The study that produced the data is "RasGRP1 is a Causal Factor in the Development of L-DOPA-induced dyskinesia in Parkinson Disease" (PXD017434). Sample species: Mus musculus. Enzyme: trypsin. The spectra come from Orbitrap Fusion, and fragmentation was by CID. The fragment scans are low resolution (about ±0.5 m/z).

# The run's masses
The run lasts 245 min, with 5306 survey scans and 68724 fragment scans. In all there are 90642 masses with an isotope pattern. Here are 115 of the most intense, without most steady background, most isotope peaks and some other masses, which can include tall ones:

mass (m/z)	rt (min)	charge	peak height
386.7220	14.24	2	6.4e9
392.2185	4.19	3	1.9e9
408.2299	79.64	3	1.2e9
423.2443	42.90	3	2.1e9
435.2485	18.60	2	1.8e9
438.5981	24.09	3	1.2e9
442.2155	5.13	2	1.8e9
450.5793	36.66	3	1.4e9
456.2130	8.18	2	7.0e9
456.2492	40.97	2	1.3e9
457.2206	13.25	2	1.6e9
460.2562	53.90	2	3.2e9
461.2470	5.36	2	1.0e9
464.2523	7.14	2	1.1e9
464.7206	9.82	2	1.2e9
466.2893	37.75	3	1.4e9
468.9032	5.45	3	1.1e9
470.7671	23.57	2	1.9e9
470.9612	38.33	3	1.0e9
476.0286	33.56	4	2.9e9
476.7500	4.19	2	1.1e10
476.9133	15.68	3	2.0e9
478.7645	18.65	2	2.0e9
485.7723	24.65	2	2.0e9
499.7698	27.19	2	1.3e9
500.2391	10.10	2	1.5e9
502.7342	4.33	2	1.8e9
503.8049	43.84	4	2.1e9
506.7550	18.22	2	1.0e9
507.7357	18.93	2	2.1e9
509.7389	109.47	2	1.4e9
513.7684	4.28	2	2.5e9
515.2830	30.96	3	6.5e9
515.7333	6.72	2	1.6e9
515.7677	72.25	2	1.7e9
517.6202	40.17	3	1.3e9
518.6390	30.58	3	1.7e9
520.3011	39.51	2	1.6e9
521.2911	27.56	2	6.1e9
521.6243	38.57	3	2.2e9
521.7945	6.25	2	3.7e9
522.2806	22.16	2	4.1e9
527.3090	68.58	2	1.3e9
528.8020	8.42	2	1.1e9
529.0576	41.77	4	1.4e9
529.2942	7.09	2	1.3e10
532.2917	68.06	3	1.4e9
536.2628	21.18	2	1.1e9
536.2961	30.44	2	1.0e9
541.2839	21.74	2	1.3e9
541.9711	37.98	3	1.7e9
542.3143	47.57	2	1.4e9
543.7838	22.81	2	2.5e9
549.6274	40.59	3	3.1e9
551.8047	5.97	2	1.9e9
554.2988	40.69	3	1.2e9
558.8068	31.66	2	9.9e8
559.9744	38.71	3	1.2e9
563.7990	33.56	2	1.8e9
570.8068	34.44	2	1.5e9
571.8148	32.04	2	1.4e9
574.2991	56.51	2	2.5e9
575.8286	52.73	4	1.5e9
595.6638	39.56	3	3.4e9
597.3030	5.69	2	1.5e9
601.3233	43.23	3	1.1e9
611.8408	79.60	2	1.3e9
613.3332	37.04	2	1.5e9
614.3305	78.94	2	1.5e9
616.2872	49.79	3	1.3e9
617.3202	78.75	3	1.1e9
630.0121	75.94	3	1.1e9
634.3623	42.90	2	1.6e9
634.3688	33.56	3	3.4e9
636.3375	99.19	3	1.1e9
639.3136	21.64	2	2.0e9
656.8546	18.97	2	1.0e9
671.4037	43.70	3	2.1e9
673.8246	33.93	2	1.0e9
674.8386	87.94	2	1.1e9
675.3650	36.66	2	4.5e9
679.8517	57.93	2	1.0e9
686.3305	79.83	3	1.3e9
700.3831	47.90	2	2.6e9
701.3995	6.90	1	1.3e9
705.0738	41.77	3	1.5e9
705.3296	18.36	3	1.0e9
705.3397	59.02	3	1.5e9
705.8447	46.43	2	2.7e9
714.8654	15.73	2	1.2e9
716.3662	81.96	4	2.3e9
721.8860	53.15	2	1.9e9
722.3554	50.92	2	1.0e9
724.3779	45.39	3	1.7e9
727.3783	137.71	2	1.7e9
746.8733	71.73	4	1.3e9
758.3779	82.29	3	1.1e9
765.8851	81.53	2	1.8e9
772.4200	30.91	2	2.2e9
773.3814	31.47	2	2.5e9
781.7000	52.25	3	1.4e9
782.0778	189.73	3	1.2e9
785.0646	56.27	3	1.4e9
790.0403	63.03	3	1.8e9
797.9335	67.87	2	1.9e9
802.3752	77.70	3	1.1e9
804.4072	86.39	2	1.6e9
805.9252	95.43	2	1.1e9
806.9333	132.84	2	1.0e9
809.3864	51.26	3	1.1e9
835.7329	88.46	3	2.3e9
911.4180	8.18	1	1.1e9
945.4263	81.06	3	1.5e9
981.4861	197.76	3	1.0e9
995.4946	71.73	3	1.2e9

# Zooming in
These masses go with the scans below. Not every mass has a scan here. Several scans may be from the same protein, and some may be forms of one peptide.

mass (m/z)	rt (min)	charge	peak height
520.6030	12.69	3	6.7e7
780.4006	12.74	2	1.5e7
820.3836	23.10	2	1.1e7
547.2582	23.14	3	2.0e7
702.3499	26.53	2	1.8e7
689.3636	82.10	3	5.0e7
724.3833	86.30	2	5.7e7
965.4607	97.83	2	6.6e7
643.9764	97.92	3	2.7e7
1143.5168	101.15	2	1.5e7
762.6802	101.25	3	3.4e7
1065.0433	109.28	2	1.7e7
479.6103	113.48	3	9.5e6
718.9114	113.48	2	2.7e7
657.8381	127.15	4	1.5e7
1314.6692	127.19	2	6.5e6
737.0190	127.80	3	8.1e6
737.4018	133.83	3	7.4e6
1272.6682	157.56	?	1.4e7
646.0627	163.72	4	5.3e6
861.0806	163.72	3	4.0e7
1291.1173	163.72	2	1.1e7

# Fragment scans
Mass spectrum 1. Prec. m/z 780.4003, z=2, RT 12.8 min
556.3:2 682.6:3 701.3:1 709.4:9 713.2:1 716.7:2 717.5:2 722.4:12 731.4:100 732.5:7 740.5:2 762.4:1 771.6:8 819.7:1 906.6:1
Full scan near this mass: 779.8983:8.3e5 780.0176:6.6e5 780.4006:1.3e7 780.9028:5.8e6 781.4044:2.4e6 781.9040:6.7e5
Putative peptide: (tmt)-RTS(ph)SGGGGGTGK(tmt) - low; else (tmt)-RT(ph)SSGGGGGTGK(tmt) - very low; else (tmt)-RTSS(ph)GGGGGTGK(tmt) - very low
From: ERC protein 2 (Erc2, Q6PH08)
Peak annotations under the best match: 731.4 -> precursor-H3PO4++; 771.6 -> precursor-H2O++; 556.3 -> b(3)-H3PO4

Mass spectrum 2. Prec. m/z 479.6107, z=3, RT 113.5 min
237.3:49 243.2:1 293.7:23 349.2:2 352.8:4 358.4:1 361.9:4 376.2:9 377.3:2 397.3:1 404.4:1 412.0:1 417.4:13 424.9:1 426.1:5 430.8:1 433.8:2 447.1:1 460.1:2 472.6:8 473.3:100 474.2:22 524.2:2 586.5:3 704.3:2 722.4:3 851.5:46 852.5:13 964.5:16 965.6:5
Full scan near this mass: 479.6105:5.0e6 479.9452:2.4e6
Putative peptide: (tmt)-IT(ph)PTELPK(tmt) - very high
From: Intersectin-1 (Itsn1, Q9Z0R4)
Peak annotations: 473.3 -> y(2); 237.3 -> y(2)++; 851.5 -> b(5); 293.7 -> y(3)++; 474.2 -> y(2) iso1; 964.5 -> b(6); 417.4 -> b(5)-H2O++; 852.5 -> b(5) iso1; 376.2 -> y(1); 965.6 -> b(6) iso1; 426.1 -> b(5)++; 352.8 -> b(4)-H2O++; 361.9 -> b(4)++; 722.4 -> b(4); 586.5 -> y(3); 433.8 -> b(6)-H3PO4++; 377.3 -> y(1) iso1

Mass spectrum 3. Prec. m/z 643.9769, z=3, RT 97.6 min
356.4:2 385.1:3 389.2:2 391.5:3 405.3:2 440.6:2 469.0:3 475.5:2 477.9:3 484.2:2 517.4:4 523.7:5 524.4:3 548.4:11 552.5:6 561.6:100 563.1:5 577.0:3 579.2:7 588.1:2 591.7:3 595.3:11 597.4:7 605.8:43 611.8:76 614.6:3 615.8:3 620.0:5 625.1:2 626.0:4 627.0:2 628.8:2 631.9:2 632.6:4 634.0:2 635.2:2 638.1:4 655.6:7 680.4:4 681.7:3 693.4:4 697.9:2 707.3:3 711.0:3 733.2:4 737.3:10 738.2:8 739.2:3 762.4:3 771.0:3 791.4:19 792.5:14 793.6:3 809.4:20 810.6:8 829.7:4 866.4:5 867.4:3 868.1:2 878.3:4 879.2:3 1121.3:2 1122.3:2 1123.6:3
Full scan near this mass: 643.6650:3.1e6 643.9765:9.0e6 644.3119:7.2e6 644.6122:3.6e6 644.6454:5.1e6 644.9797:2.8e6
Putative peptide: (tmt)-TLS(ph)PTPSAEGYQDVR - moderate; else (tmt)-T(ph)LSPTPSAEGYQDVR - very low
From: Actin-binding LIM protein 1 (Ablim1, Q8K4G5)
Peak annotations under the best match: 561.6 -> y(10)++; 809.4 -> b(5); 791.4 -> b(5)-H2O or y(14)-H2O++; 548.4 -> b(9)-H3PO4++; 737.3 -> y(6); 810.6 -> b(5) iso1; 866.4 -> y(7); 867.4 -> y(7) iso1; 389.2 -> y(3)

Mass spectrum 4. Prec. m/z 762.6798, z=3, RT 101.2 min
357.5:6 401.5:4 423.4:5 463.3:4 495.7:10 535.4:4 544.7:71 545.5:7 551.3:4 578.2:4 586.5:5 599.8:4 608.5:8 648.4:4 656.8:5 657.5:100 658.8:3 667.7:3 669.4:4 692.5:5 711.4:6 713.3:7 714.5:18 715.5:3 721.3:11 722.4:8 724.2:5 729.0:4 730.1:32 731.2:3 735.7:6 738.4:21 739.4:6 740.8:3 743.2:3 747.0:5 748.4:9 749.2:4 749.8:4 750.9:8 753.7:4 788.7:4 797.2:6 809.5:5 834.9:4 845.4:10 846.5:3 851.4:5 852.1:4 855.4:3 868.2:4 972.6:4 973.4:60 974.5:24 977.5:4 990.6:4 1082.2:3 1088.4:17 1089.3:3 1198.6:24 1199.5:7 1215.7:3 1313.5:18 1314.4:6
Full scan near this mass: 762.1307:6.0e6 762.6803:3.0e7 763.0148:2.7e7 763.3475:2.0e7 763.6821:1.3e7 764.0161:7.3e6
Putative peptide: (tmt)-TAPSAGMQPQPS(ph)LC(cam)SSAMR - high
From: calcium/calmodulin-dependent protein kinase (Camk2g, A0A2I3BQP6)
Peak annotations: 657.5 -> y(11)++ or b(5); 544.7 -> y(9)++; 973.4 -> b(8); 730.1 -> precursor-H3PO4+++; 1198.6 -> b(10); 974.5 -> b(8) iso1; 714.5 -> b(6); 1313.5 -> y(11); 1088.4 -> y(9); 721.3 -> y(12)++; 845.4 -> b(7); 495.7 -> y(9)-H3PO4++; 1199.5 -> b(10) iso1; 711.4 -> y(6); 1314.4 -> y(11) iso1; 551.3 -> y(5); 715.5 -> b(6) iso1; 846.5 -> b(7) iso1; 1089.3 -> y(9) iso1

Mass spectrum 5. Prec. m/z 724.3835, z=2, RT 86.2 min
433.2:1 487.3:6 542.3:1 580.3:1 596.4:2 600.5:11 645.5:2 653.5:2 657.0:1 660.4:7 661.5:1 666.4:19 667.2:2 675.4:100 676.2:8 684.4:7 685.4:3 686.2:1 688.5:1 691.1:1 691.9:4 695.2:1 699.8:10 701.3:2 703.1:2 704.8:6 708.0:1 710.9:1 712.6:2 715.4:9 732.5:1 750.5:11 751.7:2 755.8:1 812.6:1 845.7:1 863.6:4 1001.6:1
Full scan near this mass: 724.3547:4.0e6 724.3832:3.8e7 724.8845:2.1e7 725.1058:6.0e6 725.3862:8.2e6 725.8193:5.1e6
Putative peptide: (tmt)-TSS(ph)LPGYGK(tmt) - low; else (tmt)-TS(ph)SLPGYGK(tmt) - very low; else (tmt)-T(ph)SSLPGYGK(tmt) - very low
From: Actin-binding LIM protein 1 (Ablim1, Q8K4G5)
Peak annotations under the best match: 675.4 -> precursor-H3PO4++; 600.5 -> b(4)-H3PO4; 750.5 -> y(5); 715.4 -> precursor-H2O++; 487.3 -> b(3)-H3PO4; 863.6 -> y(6)

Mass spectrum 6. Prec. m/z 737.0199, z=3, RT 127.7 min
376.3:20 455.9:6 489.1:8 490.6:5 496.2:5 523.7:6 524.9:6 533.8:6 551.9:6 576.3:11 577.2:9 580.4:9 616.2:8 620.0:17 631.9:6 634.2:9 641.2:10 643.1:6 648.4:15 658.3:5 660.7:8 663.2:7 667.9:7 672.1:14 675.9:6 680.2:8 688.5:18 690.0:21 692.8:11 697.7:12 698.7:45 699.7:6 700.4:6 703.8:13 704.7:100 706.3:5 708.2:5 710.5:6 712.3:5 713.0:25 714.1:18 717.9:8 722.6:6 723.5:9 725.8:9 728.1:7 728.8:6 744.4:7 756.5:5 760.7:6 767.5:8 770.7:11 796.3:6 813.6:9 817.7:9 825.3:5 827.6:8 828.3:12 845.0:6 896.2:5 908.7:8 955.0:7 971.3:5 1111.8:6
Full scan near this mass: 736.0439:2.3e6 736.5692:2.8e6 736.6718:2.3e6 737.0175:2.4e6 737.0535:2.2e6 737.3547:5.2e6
Putative peptide: (tmt)-ST(ph)SIDTGPTES(ph)PASLK(tmt) - very low; else (tmt)-STS(ph)IDTGPTES(ph)PASLK(tmt) - very low; else (tmt)-STSIDT(ph)GPTES(ph)PASLK(tmt) - very low; else (tmt)-S(ph)TSIDTGPTES(ph)PASLK(tmt) - very low
From: Intersectin-1 (Itsn1, Q9Z0R4), if the peptide is right
Peak annotations under the best match: 704.7 -> precursor-H3PO4+++; 698.7 -> y(11)++; 690.0 -> y(11)-H2O++; 376.3 -> y(1); 620.0 -> y(9)++; 648.4 -> y(10)++; 576.3 -> y(3) or b(9)-H2O++; 817.7 -> b(13)++; 908.7 -> b(15)-H2O++; 744.4 -> y(5); 971.3 -> b(7); 756.5 -> y(12)++

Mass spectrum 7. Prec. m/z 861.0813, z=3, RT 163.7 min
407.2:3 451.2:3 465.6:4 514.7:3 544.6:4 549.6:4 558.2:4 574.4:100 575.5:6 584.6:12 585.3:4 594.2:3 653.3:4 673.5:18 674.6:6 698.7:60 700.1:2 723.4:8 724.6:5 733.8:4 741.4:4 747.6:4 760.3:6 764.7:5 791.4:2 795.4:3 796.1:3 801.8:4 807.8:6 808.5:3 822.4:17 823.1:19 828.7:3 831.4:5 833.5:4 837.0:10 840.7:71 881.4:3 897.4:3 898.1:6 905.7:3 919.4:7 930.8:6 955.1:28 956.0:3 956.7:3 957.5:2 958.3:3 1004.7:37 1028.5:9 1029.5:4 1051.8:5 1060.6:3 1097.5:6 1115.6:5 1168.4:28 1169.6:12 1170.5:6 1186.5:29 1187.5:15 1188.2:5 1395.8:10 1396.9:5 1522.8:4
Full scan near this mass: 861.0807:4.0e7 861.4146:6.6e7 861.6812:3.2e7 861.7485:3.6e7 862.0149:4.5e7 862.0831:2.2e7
Putative peptide: (tmt)-AQS(ph)FDVASAPPAAEWAVPQSSR - high
From: Intersectin-1 (Itsn1, Q9Z0R4)
Peak annotations: 574.4 -> y(5); 698.7 -> y(13)++; 1004.7 -> b(17)++; 1186.5 -> b(9); 955.1 -> b(16)++; 673.5 -> y(6); 1187.5 -> b(9) iso1; 1395.8 -> y(13); 1028.5 -> b(7); 1097.5 -> b(8)-H2O; 575.5 -> y(5) iso1; 674.6 -> y(6) iso1; 1396.9 -> y(13) iso1; 1115.6 -> b(8); 1522.8 -> b(13); 1029.5 -> b(7) iso1

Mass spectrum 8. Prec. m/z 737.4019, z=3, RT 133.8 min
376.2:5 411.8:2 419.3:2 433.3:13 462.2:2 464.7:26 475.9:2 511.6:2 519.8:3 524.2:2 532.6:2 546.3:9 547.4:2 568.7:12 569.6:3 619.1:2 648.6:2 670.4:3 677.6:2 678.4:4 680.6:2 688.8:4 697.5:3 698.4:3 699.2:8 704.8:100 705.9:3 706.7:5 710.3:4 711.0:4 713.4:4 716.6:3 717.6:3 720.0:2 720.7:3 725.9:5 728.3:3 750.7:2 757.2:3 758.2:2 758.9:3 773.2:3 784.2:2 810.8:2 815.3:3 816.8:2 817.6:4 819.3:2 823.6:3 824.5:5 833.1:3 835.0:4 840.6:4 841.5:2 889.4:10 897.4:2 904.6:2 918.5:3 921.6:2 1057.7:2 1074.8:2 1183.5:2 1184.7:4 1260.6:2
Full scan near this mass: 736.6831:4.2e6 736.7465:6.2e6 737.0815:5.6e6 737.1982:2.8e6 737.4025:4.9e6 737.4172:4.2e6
Putative peptide: (tmt)-GRS(ph)LNIADQEGTLLGK(tmt) - very high
From: SURP and G-patch domain-containing protein 2 (Sugp2, Q8CH09)
Peak annotations: 704.8 -> precursor-H3PO4+++; 464.7 -> y(7)-H2O++; 433.3 -> y(2); 568.7 -> b(8)++; 889.4 -> b(14)++; 546.3 -> y(3); 725.9 -> b(11)++; 376.2 -> y(1); 840.6 -> b(14)-H3PO4++; 817.6 -> y(6); 519.8 -> b(8)-H3PO4++; 833.1 -> b(13)++; 697.5 -> b(10)++; 1074.8 -> y(8); 547.4 -> y(3) iso1; 784.2 -> b(13)-H3PO4++; 1260.6 -> y(10)

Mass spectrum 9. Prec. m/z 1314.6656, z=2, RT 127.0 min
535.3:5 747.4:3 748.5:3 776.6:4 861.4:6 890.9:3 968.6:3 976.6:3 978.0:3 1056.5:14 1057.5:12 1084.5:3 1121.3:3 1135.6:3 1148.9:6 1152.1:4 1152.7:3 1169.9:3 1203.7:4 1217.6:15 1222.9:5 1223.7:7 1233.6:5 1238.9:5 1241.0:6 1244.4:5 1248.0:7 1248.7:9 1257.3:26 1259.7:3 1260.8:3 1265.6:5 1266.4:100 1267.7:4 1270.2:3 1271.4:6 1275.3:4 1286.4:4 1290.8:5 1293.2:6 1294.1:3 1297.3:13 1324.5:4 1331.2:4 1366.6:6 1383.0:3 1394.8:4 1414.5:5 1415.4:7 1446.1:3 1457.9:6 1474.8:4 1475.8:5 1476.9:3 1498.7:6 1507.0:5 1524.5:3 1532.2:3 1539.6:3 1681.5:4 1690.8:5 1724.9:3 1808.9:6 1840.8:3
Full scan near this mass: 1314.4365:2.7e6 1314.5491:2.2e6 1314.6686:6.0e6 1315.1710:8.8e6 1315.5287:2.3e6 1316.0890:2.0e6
Putative peptide: (tmt)-SAFTPATATGSS(ph)PSPVLGQGEK(tmt) - very low; else (tmt)-SAFTPATATGSSPS(ph)PVLGQGEK(tmt) - very low; else (tmt)-SAFTPATATGS(ph)SPSPVLGQGEK(tmt) - very low; else (tmt)-SAFTPATAT(ph)GSSPSPVLGQGEK(tmt) - very low
From: Intersectin-1 (Itsn1, Q9Z0R4), if the peptide is right
Peak annotations under the best match: 1056.5 -> y(8); 1057.5 -> y(8) iso1; 1223.7 -> y(10)-NH3; 1290.8 -> b(12)-H3PO4; 535.3 -> b(3); 1203.7 -> b(11)-H2O; 1474.8 -> b(14)-H3PO4; 747.4 -> y(5); 1840.8 -> b(18)-H3PO4; 976.6 -> b(8)

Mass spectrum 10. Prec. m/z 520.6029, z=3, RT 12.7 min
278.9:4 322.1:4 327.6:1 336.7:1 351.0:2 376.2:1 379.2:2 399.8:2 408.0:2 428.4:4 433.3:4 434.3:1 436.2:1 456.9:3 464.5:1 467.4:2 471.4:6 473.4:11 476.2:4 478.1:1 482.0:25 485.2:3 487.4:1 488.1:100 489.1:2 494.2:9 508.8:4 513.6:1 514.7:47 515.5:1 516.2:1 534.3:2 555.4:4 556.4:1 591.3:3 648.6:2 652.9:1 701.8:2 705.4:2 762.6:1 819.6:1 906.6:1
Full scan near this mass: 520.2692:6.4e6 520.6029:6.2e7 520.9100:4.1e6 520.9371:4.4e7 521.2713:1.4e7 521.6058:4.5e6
Putative peptide: (tmt)-RTS(ph)SGGGGGTGK(tmt) - moderate; else (tmt)-RT(ph)SSGGGGGTGK(tmt) - very low; else (tmt)-RTSS(ph)GGGGGTGK(tmt) - very low
From: ERC protein 2 (Erc2, Q6PH08)
Peak annotations under the best match: 488.1 -> precursor-H3PO4+++; 514.7 -> precursor-H2O+++; 476.2 -> b(8)-H2O++; 555.4 -> b(10)-H2O++; 433.3 -> y(2); 322.1 -> b(4)-H3PO4++; 278.9 -> b(3)-H3PO4++; 428.4 -> b(6)++; 456.9 -> b(7)++; 485.2 -> b(8)++; 591.3 -> y(4); 399.8 -> b(5)++; 351.0 -> b(5)-H3PO4++; 434.3 -> y(2) iso1

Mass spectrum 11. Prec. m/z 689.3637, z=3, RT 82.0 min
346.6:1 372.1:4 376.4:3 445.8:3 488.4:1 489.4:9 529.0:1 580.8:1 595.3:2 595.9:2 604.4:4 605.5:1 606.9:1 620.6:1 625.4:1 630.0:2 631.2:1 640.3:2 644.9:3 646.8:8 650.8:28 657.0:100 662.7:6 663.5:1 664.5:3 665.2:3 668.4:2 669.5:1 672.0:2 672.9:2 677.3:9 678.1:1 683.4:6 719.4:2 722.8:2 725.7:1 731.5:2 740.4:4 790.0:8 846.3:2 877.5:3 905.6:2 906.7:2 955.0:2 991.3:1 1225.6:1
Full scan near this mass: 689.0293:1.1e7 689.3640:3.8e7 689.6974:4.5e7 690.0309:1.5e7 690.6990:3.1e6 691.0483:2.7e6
Putative peptide: (tmt)-K(tmt)SS(ph)FSNSADDIK(tmt) - moderate; else (tmt)-K(tmt)S(ph)SFSNSADDIK(tmt) - very low
From: Chromobox protein homolog 5 (Cbx5, Q61686)
Peak annotations under the best match: 657.0 -> precursor-H3PO4+++; 489.4 -> y(2); 604.4 -> y(3); 445.8 -> b(4)-H3PO4++; 376.4 -> y(1); 877.5 -> y(6); 731.5 -> y(11)-H2O++; 719.4 -> y(4); 722.8 -> b(9)-H2O++; 605.5 -> y(3) iso1; 1225.6 -> y(9)

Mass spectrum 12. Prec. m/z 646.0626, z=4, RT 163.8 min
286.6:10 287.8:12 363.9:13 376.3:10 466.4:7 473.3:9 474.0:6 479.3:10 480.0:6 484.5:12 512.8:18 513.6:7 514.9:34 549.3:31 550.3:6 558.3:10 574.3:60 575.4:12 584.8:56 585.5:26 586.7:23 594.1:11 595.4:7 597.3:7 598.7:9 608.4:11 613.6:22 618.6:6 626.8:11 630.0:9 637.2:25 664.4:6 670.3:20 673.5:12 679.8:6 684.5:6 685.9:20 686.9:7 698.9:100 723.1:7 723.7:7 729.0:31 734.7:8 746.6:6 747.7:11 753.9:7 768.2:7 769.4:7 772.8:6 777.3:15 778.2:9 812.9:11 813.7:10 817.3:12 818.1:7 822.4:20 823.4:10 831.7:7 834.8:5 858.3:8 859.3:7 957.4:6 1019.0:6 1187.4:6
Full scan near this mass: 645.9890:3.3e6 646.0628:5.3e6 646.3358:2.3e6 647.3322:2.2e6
Putative peptide: (tmt)-AQS(ph)FDVASAPPAAEWAVPQSSR - low
From: Intersectin-1 (Itsn1, Q9Z0R4), if the peptide is right
Peak annotations: 574.3 -> y(5); 514.9 -> b(7)++; 777.3 -> y(15)++ or b(14)-H3PO4++; 575.4 -> y(5) iso1; 287.8 -> y(5)++; 673.5 -> y(6); 812.9 -> y(16)++; 858.3 -> b(5); 957.4 -> b(6)

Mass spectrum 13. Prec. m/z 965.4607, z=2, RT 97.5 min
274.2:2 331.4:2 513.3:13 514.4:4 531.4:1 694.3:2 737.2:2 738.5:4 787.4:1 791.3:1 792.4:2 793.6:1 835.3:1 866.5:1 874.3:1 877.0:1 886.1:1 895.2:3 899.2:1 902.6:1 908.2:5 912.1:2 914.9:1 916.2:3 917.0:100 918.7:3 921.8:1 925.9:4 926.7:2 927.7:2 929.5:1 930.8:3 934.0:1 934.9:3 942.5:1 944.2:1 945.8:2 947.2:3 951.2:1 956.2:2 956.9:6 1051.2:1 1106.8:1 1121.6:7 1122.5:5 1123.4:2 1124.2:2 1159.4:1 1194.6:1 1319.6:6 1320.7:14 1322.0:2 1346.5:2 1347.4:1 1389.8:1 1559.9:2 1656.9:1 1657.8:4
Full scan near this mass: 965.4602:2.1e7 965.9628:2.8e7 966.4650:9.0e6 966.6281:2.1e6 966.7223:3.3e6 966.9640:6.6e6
Putative peptide: (tmt)-TLS(ph)PTPSAEGYQDVR - high
From: Actin-binding LIM protein 1 (Ablim1, Q8K4G5)
Peak annotations: 513.3 -> b(3)-H3PO4; 1121.6 -> y(10); 1319.6 -> y(12); 1122.5 -> y(10) iso1; 514.4 -> b(3)-H3PO4 iso1; 1657.8 -> b(14)-H3PO4; 792.4 -> b(5)-NH3; 274.2 -> y(2); 793.6 -> b(5)-NH3 iso1

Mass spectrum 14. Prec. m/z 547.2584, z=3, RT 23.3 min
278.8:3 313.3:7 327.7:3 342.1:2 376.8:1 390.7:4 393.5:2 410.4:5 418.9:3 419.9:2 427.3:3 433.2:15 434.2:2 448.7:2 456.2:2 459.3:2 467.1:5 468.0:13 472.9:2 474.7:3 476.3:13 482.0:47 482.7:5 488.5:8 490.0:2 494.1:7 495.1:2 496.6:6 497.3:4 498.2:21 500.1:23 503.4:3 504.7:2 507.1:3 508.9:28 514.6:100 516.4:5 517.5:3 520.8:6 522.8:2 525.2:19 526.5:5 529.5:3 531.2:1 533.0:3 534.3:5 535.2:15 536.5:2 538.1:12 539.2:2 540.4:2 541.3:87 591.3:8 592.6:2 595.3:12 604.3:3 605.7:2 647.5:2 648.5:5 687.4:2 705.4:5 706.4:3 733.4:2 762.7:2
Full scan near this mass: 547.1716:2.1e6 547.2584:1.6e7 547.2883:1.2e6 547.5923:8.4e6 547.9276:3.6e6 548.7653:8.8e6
Putative peptide: (tmt)-RTS(ph)S(ph)GGGGGTGK(tmt) - low; else (tmt)-RT(ph)SS(ph)GGGGGTGK(tmt) - low; else (tmt)-RT(ph)S(ph)SGGGGGTGK(tmt) - very low
From: ERC protein 2 (Erc2, Q6PH08)
Peak annotations under the best match: 514.6 -> precursor-H3PO4+++; 541.3 -> precursor-H2O+++; 525.2 -> b(8)++; 433.2 -> y(2); 468.0 -> b(6)++; 476.3 -> b(8)-H3PO4++; 595.3 -> b(10)-H2O++; 591.3 -> y(4); 496.6 -> b(7)++; 534.3 -> y(3); 705.4 -> y(6); 390.7 -> b(5)-H3PO4++; 706.4 -> y(6) iso1; 278.8 -> b(3)-H3PO4++; 434.2 -> y(2) iso1

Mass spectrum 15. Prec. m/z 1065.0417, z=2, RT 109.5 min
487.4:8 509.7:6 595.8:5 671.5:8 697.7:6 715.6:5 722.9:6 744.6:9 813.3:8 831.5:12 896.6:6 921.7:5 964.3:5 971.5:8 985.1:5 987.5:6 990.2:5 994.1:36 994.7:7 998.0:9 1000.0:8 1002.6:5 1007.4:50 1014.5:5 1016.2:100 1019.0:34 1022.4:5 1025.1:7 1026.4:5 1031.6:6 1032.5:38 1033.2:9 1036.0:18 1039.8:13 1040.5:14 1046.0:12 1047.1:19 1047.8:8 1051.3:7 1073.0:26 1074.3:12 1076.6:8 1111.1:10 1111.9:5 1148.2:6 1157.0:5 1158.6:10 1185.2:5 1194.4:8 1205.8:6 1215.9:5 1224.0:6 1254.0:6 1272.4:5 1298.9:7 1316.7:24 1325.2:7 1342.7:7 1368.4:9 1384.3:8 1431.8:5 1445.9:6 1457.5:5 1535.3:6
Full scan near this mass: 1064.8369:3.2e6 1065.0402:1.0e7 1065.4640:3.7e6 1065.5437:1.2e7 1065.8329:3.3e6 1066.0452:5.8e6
Putative peptide: (tmt)-S(ph)TSIDTGPTESPASLK(tmt) - low; else (tmt)-STS(ph)IDTGPTESPASLK(tmt) - very low; else (tmt)-ST(ph)SIDTGPTESPASLK(tmt) - very low
From: Intersectin-1 (Itsn1, Q9Z0R4)
Peak annotations under the best match: 1016.2 -> precursor-H3PO4++; 1316.7 -> y(11); 1040.5 -> a(8); 831.5 -> y(6); 1158.6 -> y(9); 744.6 -> y(5); 813.3 -> b(5); 971.5 -> b(7); 487.4 -> b(3)-H3PO4; 1431.8 -> y(12)

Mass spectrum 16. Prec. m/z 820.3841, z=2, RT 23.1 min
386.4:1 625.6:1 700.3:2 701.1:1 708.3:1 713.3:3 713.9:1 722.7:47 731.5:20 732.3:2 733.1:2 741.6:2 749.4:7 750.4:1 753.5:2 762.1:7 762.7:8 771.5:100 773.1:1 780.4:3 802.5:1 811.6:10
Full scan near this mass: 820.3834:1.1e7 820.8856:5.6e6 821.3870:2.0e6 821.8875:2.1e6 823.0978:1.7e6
Putative peptide: (tmt)-RTS(ph)SGGGGGT(ph)GK(tmt) - very low; else (tmt)-RTS(ph)S(ph)GGGGGTGK(tmt) - very low; else (tmt)-RT(ph)S(ph)SGGGGGTGK(tmt) - very low; else (tmt)-RT(ph)SSGGGGGT(ph)GK(tmt) - very low
From: ERC protein 2 (Erc2, Q6PH08), if the peptide is right
Peak annotations under the best match: 771.5 -> precursor-H3PO4++; 811.6 -> precursor-H2O++; 780.4 -> b(5)-H2O; 713.3 -> a(4); 700.3 -> b(5)-H3PO4

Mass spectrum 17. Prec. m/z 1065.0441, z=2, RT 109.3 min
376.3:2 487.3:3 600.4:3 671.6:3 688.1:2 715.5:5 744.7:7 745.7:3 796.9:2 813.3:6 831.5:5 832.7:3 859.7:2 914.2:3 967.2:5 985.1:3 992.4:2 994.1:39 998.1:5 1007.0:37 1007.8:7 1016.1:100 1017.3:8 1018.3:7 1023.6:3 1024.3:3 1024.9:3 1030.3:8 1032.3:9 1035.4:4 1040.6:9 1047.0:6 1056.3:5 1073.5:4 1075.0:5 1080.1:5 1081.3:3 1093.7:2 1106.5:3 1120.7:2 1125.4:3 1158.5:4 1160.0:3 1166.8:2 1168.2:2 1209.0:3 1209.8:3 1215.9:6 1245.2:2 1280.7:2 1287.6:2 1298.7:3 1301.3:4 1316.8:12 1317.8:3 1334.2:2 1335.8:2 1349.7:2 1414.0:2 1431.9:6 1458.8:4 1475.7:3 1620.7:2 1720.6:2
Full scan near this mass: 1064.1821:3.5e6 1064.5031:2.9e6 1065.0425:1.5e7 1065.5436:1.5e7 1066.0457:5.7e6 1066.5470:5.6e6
Putative peptide: (tmt)-S(ph)TSIDTGPTESPASLK(tmt) - low; else (tmt)-STS(ph)IDTGPTESPASLK(tmt) - very low; else (tmt)-ST(ph)SIDTGPTESPASLK(tmt) - very low
From: Intersectin-1 (Itsn1, Q9Z0R4)
Peak annotations under the best match: 1016.1 -> precursor-H3PO4++; 1316.8 -> y(11); 1040.6 -> a(8); 744.7 -> y(5); 1431.9 -> y(12); 1215.9 -> y(10); 1056.3 -> precursor-H2O++; 715.5 -> b(5)-H3PO4; 831.5 -> y(6); 1298.7 -> b(10); 600.4 -> b(4)-H3PO4; 832.7 -> y(6) iso1; 745.7 -> y(5) iso1; 1317.8 -> y(11) iso1; 487.3 -> b(3)-H3PO4; 1280.7 -> b(10)-H2O; 1287.6 -> b(11)-H3PO4; 1414.0 -> y(12)-H2O; 376.3 -> y(1)

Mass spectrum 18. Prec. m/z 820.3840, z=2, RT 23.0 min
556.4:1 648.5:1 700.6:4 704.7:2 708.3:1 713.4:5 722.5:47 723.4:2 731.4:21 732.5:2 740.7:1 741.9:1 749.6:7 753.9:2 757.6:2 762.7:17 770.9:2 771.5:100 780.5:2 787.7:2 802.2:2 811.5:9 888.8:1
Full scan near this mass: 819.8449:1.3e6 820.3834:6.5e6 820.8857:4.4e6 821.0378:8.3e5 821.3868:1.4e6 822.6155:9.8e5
Putative peptide: (tmt)-RTS(ph)S(ph)GGGGGTGK(tmt) - low; else (tmt)-RT(ph)SS(ph)GGGGGTGK(tmt) - very low; else (tmt)-RT(ph)S(ph)SGGGGGTGK(tmt) - very low
From: ERC protein 2 (Erc2, Q6PH08), if the peptide is right
Peak annotations under the best match: 771.5 -> precursor-H3PO4++; 762.7 -> y(7); 811.5 -> precursor-H2O++; 780.5 -> b(5)-H3PO4; 556.4 -> b(3)-H3PO4

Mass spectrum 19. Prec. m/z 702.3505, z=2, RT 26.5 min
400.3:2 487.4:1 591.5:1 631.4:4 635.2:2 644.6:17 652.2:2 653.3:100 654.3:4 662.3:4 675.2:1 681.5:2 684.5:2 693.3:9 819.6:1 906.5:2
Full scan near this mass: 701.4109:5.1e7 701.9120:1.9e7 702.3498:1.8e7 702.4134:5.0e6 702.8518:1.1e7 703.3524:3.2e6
Putative peptide: (tmt)-TS(ph)SGGGGGTGK(tmt) - low; else (tmt)-T(ph)SSGGGGGTGK(tmt) - very low; else (tmt)-TSS(ph)GGGGGTGK(tmt) - very low
From: ERC protein 2 (Erc2, Q6PH08)
Peak annotations under the best match: 653.3 -> precursor-H3PO4++; 693.3 -> precursor-H2O++; 631.4 -> y(5)-NH3; 906.5 -> y(9); 400.3 -> b(2)-H3PO4; 487.4 -> b(3)-H3PO4; 591.5 -> y(4)

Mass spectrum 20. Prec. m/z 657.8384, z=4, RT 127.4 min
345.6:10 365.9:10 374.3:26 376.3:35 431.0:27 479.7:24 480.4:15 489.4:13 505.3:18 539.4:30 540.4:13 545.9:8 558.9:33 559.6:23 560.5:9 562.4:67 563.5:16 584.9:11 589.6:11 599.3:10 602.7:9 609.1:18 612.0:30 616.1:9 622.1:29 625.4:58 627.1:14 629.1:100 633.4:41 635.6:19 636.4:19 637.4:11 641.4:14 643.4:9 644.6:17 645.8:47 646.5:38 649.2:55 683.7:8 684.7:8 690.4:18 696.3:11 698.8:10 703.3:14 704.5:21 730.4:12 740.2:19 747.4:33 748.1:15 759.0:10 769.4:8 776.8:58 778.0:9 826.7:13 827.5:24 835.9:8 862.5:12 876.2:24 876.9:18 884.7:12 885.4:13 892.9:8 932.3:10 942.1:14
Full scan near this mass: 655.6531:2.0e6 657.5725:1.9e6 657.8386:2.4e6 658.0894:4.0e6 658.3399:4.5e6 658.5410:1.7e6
Putative peptide: (tmt)-SAFTPATATGSSPS(ph)PVLGQGEK(tmt) - low; else (tmt)-SAFTPATATGSS(ph)PSPVLGQGEK(tmt) - very low; else (tmt)-SAFTPATATGS(ph)SPSPVLGQGEK(tmt) - very low
From: Intersectin-1 (Itsn1, Q9Z0R4)
Peak annotations under the best match: 562.4 -> y(3); 776.8 -> y(13)++; 645.8 -> b(12)-H2O++; 633.4 -> precursor-H3PO4++++; 376.3 -> y(1); 747.4 -> y(5); 704.5 -> y(11)++; 505.3 -> y(2); 690.4 -> y(4); 563.5 -> y(3) iso1; 748.1 -> y(12)++; 703.3 -> b(13)++; 730.4 -> y(5)-NH3; 862.5 -> y(15)++; 835.9 -> b(15)++ or b(16)-H3PO4++

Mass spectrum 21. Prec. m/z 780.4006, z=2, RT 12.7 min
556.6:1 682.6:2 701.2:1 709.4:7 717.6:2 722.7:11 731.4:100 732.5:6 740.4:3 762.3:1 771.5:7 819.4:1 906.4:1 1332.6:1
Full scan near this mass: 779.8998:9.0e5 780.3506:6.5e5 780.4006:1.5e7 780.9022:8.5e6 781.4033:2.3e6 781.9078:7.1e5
Putative peptide: (tmt)-RTS(ph)SGGGGGTGK(tmt) - low; else (tmt)-RT(ph)SSGGGGGTGK(tmt) - very low; else (tmt)-RTSS(ph)GGGGGTGK(tmt) - very low
From: ERC protein 2 (Erc2, Q6PH08)
Peak annotations under the best match: 731.4 -> precursor-H3PO4++; 771.5 -> precursor-H2O++

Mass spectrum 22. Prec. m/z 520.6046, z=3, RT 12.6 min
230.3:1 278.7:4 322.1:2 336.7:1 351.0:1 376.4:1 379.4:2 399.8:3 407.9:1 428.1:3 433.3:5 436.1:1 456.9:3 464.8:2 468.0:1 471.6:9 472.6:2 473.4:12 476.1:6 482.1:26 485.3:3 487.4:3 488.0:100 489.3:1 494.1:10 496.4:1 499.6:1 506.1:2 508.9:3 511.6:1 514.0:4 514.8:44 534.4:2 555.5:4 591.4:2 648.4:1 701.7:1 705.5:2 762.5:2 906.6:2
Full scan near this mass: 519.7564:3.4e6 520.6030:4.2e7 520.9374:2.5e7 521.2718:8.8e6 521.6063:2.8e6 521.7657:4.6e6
Putative peptide: (tmt)-RTS(ph)SGGGGGTGK(tmt) - moderate; else (tmt)-RTSS(ph)GGGGGTGK(tmt) - very low; else (tmt)-RT(ph)SSGGGGGTGK(tmt) - very low
From: ERC protein 2 (Erc2, Q6PH08)
Peak annotations under the best match: 488.0 -> precursor-H3PO4+++; 514.8 -> precursor-H2O+++; 433.3 -> y(2); 514.0 -> b(9)++; 555.5 -> b(10)-H2O++; 278.7 -> b(3)-H3PO4++; 428.1 -> b(6)++; 456.9 -> b(7)++; 399.8 -> b(5)++; 485.3 -> b(8)++; 487.4 -> b(2); 322.1 -> b(4)-H3PO4++; 705.5 -> y(6); 534.4 -> y(3); 762.5 -> y(7)

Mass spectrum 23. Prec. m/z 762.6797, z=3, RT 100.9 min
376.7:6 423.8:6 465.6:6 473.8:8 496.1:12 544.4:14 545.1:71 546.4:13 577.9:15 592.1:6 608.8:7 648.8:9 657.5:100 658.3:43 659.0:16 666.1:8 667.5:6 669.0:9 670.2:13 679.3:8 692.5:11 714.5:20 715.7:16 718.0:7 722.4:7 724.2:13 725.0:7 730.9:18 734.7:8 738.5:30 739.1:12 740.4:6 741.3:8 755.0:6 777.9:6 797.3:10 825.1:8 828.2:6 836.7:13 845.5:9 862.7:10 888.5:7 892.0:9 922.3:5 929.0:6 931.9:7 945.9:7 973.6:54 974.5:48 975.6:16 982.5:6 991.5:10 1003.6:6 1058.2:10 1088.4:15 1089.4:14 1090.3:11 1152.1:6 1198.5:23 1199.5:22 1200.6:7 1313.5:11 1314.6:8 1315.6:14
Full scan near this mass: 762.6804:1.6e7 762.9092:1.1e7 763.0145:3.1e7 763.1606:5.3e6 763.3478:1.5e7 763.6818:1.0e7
Same precursor as scan 4 and at about the same time. A modification may sit on another residue here, which would move the fragments between the two sites. Recurring here: that scan's b(6), b(7), b(8), y(9), y(9)++ and y(11).
Putative peptide: (tmt)-TAPSAGMQPQPSLC(cam)S(ph)SAMR - moderate; else (tmt)-TAPSAGMQPQPSLC(cam)SS(ph)AMR - very low; else (tmt)-TAPSAGMQPQPS(ph)LC(cam)SSAMR - very low
From: calcium/calmodulin-dependent protein kinase (Camk2g, A0A2I3BQP6)
Peak annotations under the best match: 657.5 -> b(5) or y(11)++; 545.1 -> y(9)++; 973.6 -> b(8); 714.5 -> b(6); 1088.4 -> y(9); 496.1 -> y(9)-H3PO4++ or y(8)++; 1313.5 -> y(11); 991.5 -> y(8); 845.5 -> b(7); 1314.6 -> y(11) iso1; 777.9 -> y(13)-H2O++

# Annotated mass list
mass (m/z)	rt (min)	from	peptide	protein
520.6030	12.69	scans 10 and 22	(tmt)-RTS(ph)SGGGGGTGK(tmt) (site uncertain)	Erc2
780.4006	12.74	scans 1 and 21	(tmt)-RTS(ph)SGGGGGTGK(tmt) (site uncertain)	Erc2
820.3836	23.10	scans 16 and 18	(tmt)-RTS(ph)S(ph)GGGGGTGK(tmt) (only a guess)	Erc2, if the peptide is right
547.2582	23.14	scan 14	(tmt)-RTS(ph)S(ph)GGGGGTGK(tmt) (site uncertain)	Erc2
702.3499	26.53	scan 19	(tmt)-TS(ph)SGGGGGTGK(tmt) (site uncertain)	Erc2
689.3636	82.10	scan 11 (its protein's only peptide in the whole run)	(tmt)-K(tmt)SS(ph)FSNSADDIK(tmt) (site uncertain)	Cbx5 (rests on one peptide)
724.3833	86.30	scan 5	(tmt)-TSS(ph)LPGYGK(tmt) (site uncertain)	Ablim1
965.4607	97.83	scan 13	(tmt)-TLS(ph)PTPSAEGYQDVR	Ablim1
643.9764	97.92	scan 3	(tmt)-TLS(ph)PTPSAEGYQDVR (site uncertain)	Ablim1
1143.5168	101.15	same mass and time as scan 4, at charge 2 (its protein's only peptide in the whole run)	(tmt)-TAPSAGMQPQPS(ph)LC(cam)SSAMR	Camk2g (rests on one peptide)
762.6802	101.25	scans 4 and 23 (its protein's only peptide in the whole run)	(tmt)-TAPSAGMQPQPS(ph)LC(cam)SSAMR	Camk2g (rests on one peptide)
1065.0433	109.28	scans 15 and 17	(tmt)-S(ph)TSIDTGPTESPASLK(tmt) (site uncertain)	Itsn1
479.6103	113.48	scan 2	(tmt)-IT(ph)PTELPK(tmt)	Itsn1
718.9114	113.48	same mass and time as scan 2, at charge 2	(tmt)-IT(ph)PTELPK(tmt)	Itsn1
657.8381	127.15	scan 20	(tmt)-SAFTPATATGSSPS(ph)PVLGQGEK(tmt) (site uncertain)	Itsn1
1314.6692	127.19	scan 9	(tmt)-SAFTPATATGSS(ph)PSPVLGQGEK(tmt) (only a guess)	Itsn1, if the peptide is right
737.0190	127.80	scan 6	(tmt)-ST(ph)SIDTGPTES(ph)PASLK(tmt) (only a guess)	Itsn1, if the peptide is right
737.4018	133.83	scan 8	(tmt)-GRS(ph)LNIADQEGTLLGK(tmt)	Sugp2
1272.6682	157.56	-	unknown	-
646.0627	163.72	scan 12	(tmt)-AQS(ph)FDVASAPPAAEWAVPQSSR (uncertain)	Itsn1, if the peptide is right
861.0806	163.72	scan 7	(tmt)-AQS(ph)FDVASAPPAAEWAVPQSSR	Itsn1
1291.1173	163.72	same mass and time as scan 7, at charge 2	(tmt)-AQS(ph)FDVASAPPAAEWAVPQSSR	Itsn1

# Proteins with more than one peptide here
- Scans 1, 10, 14, 19, 21 and 22: 2 peptides of ERC protein 2 (Erc2, Q6PH08). These scans cover residues 31-42 of its 957 residues. Scans 16 and 18 may belong here too.
- Scans 2, 7, 15, 17 and 20: 4 peptides of Intersectin-1 (Itsn1, Q9Z0R4). These scans cover residues 201-222, 884-905, 969-984 and 1136-1143 of its 1714 residues. Scans 6, 9 and 12 may belong here too.
- Scans 3, 5 and 13: 2 peptides of Actin-binding LIM protein 1 (Ablim1, Q8K4G5). These scans cover residues 473-487 and 736-744 of its 861 residues.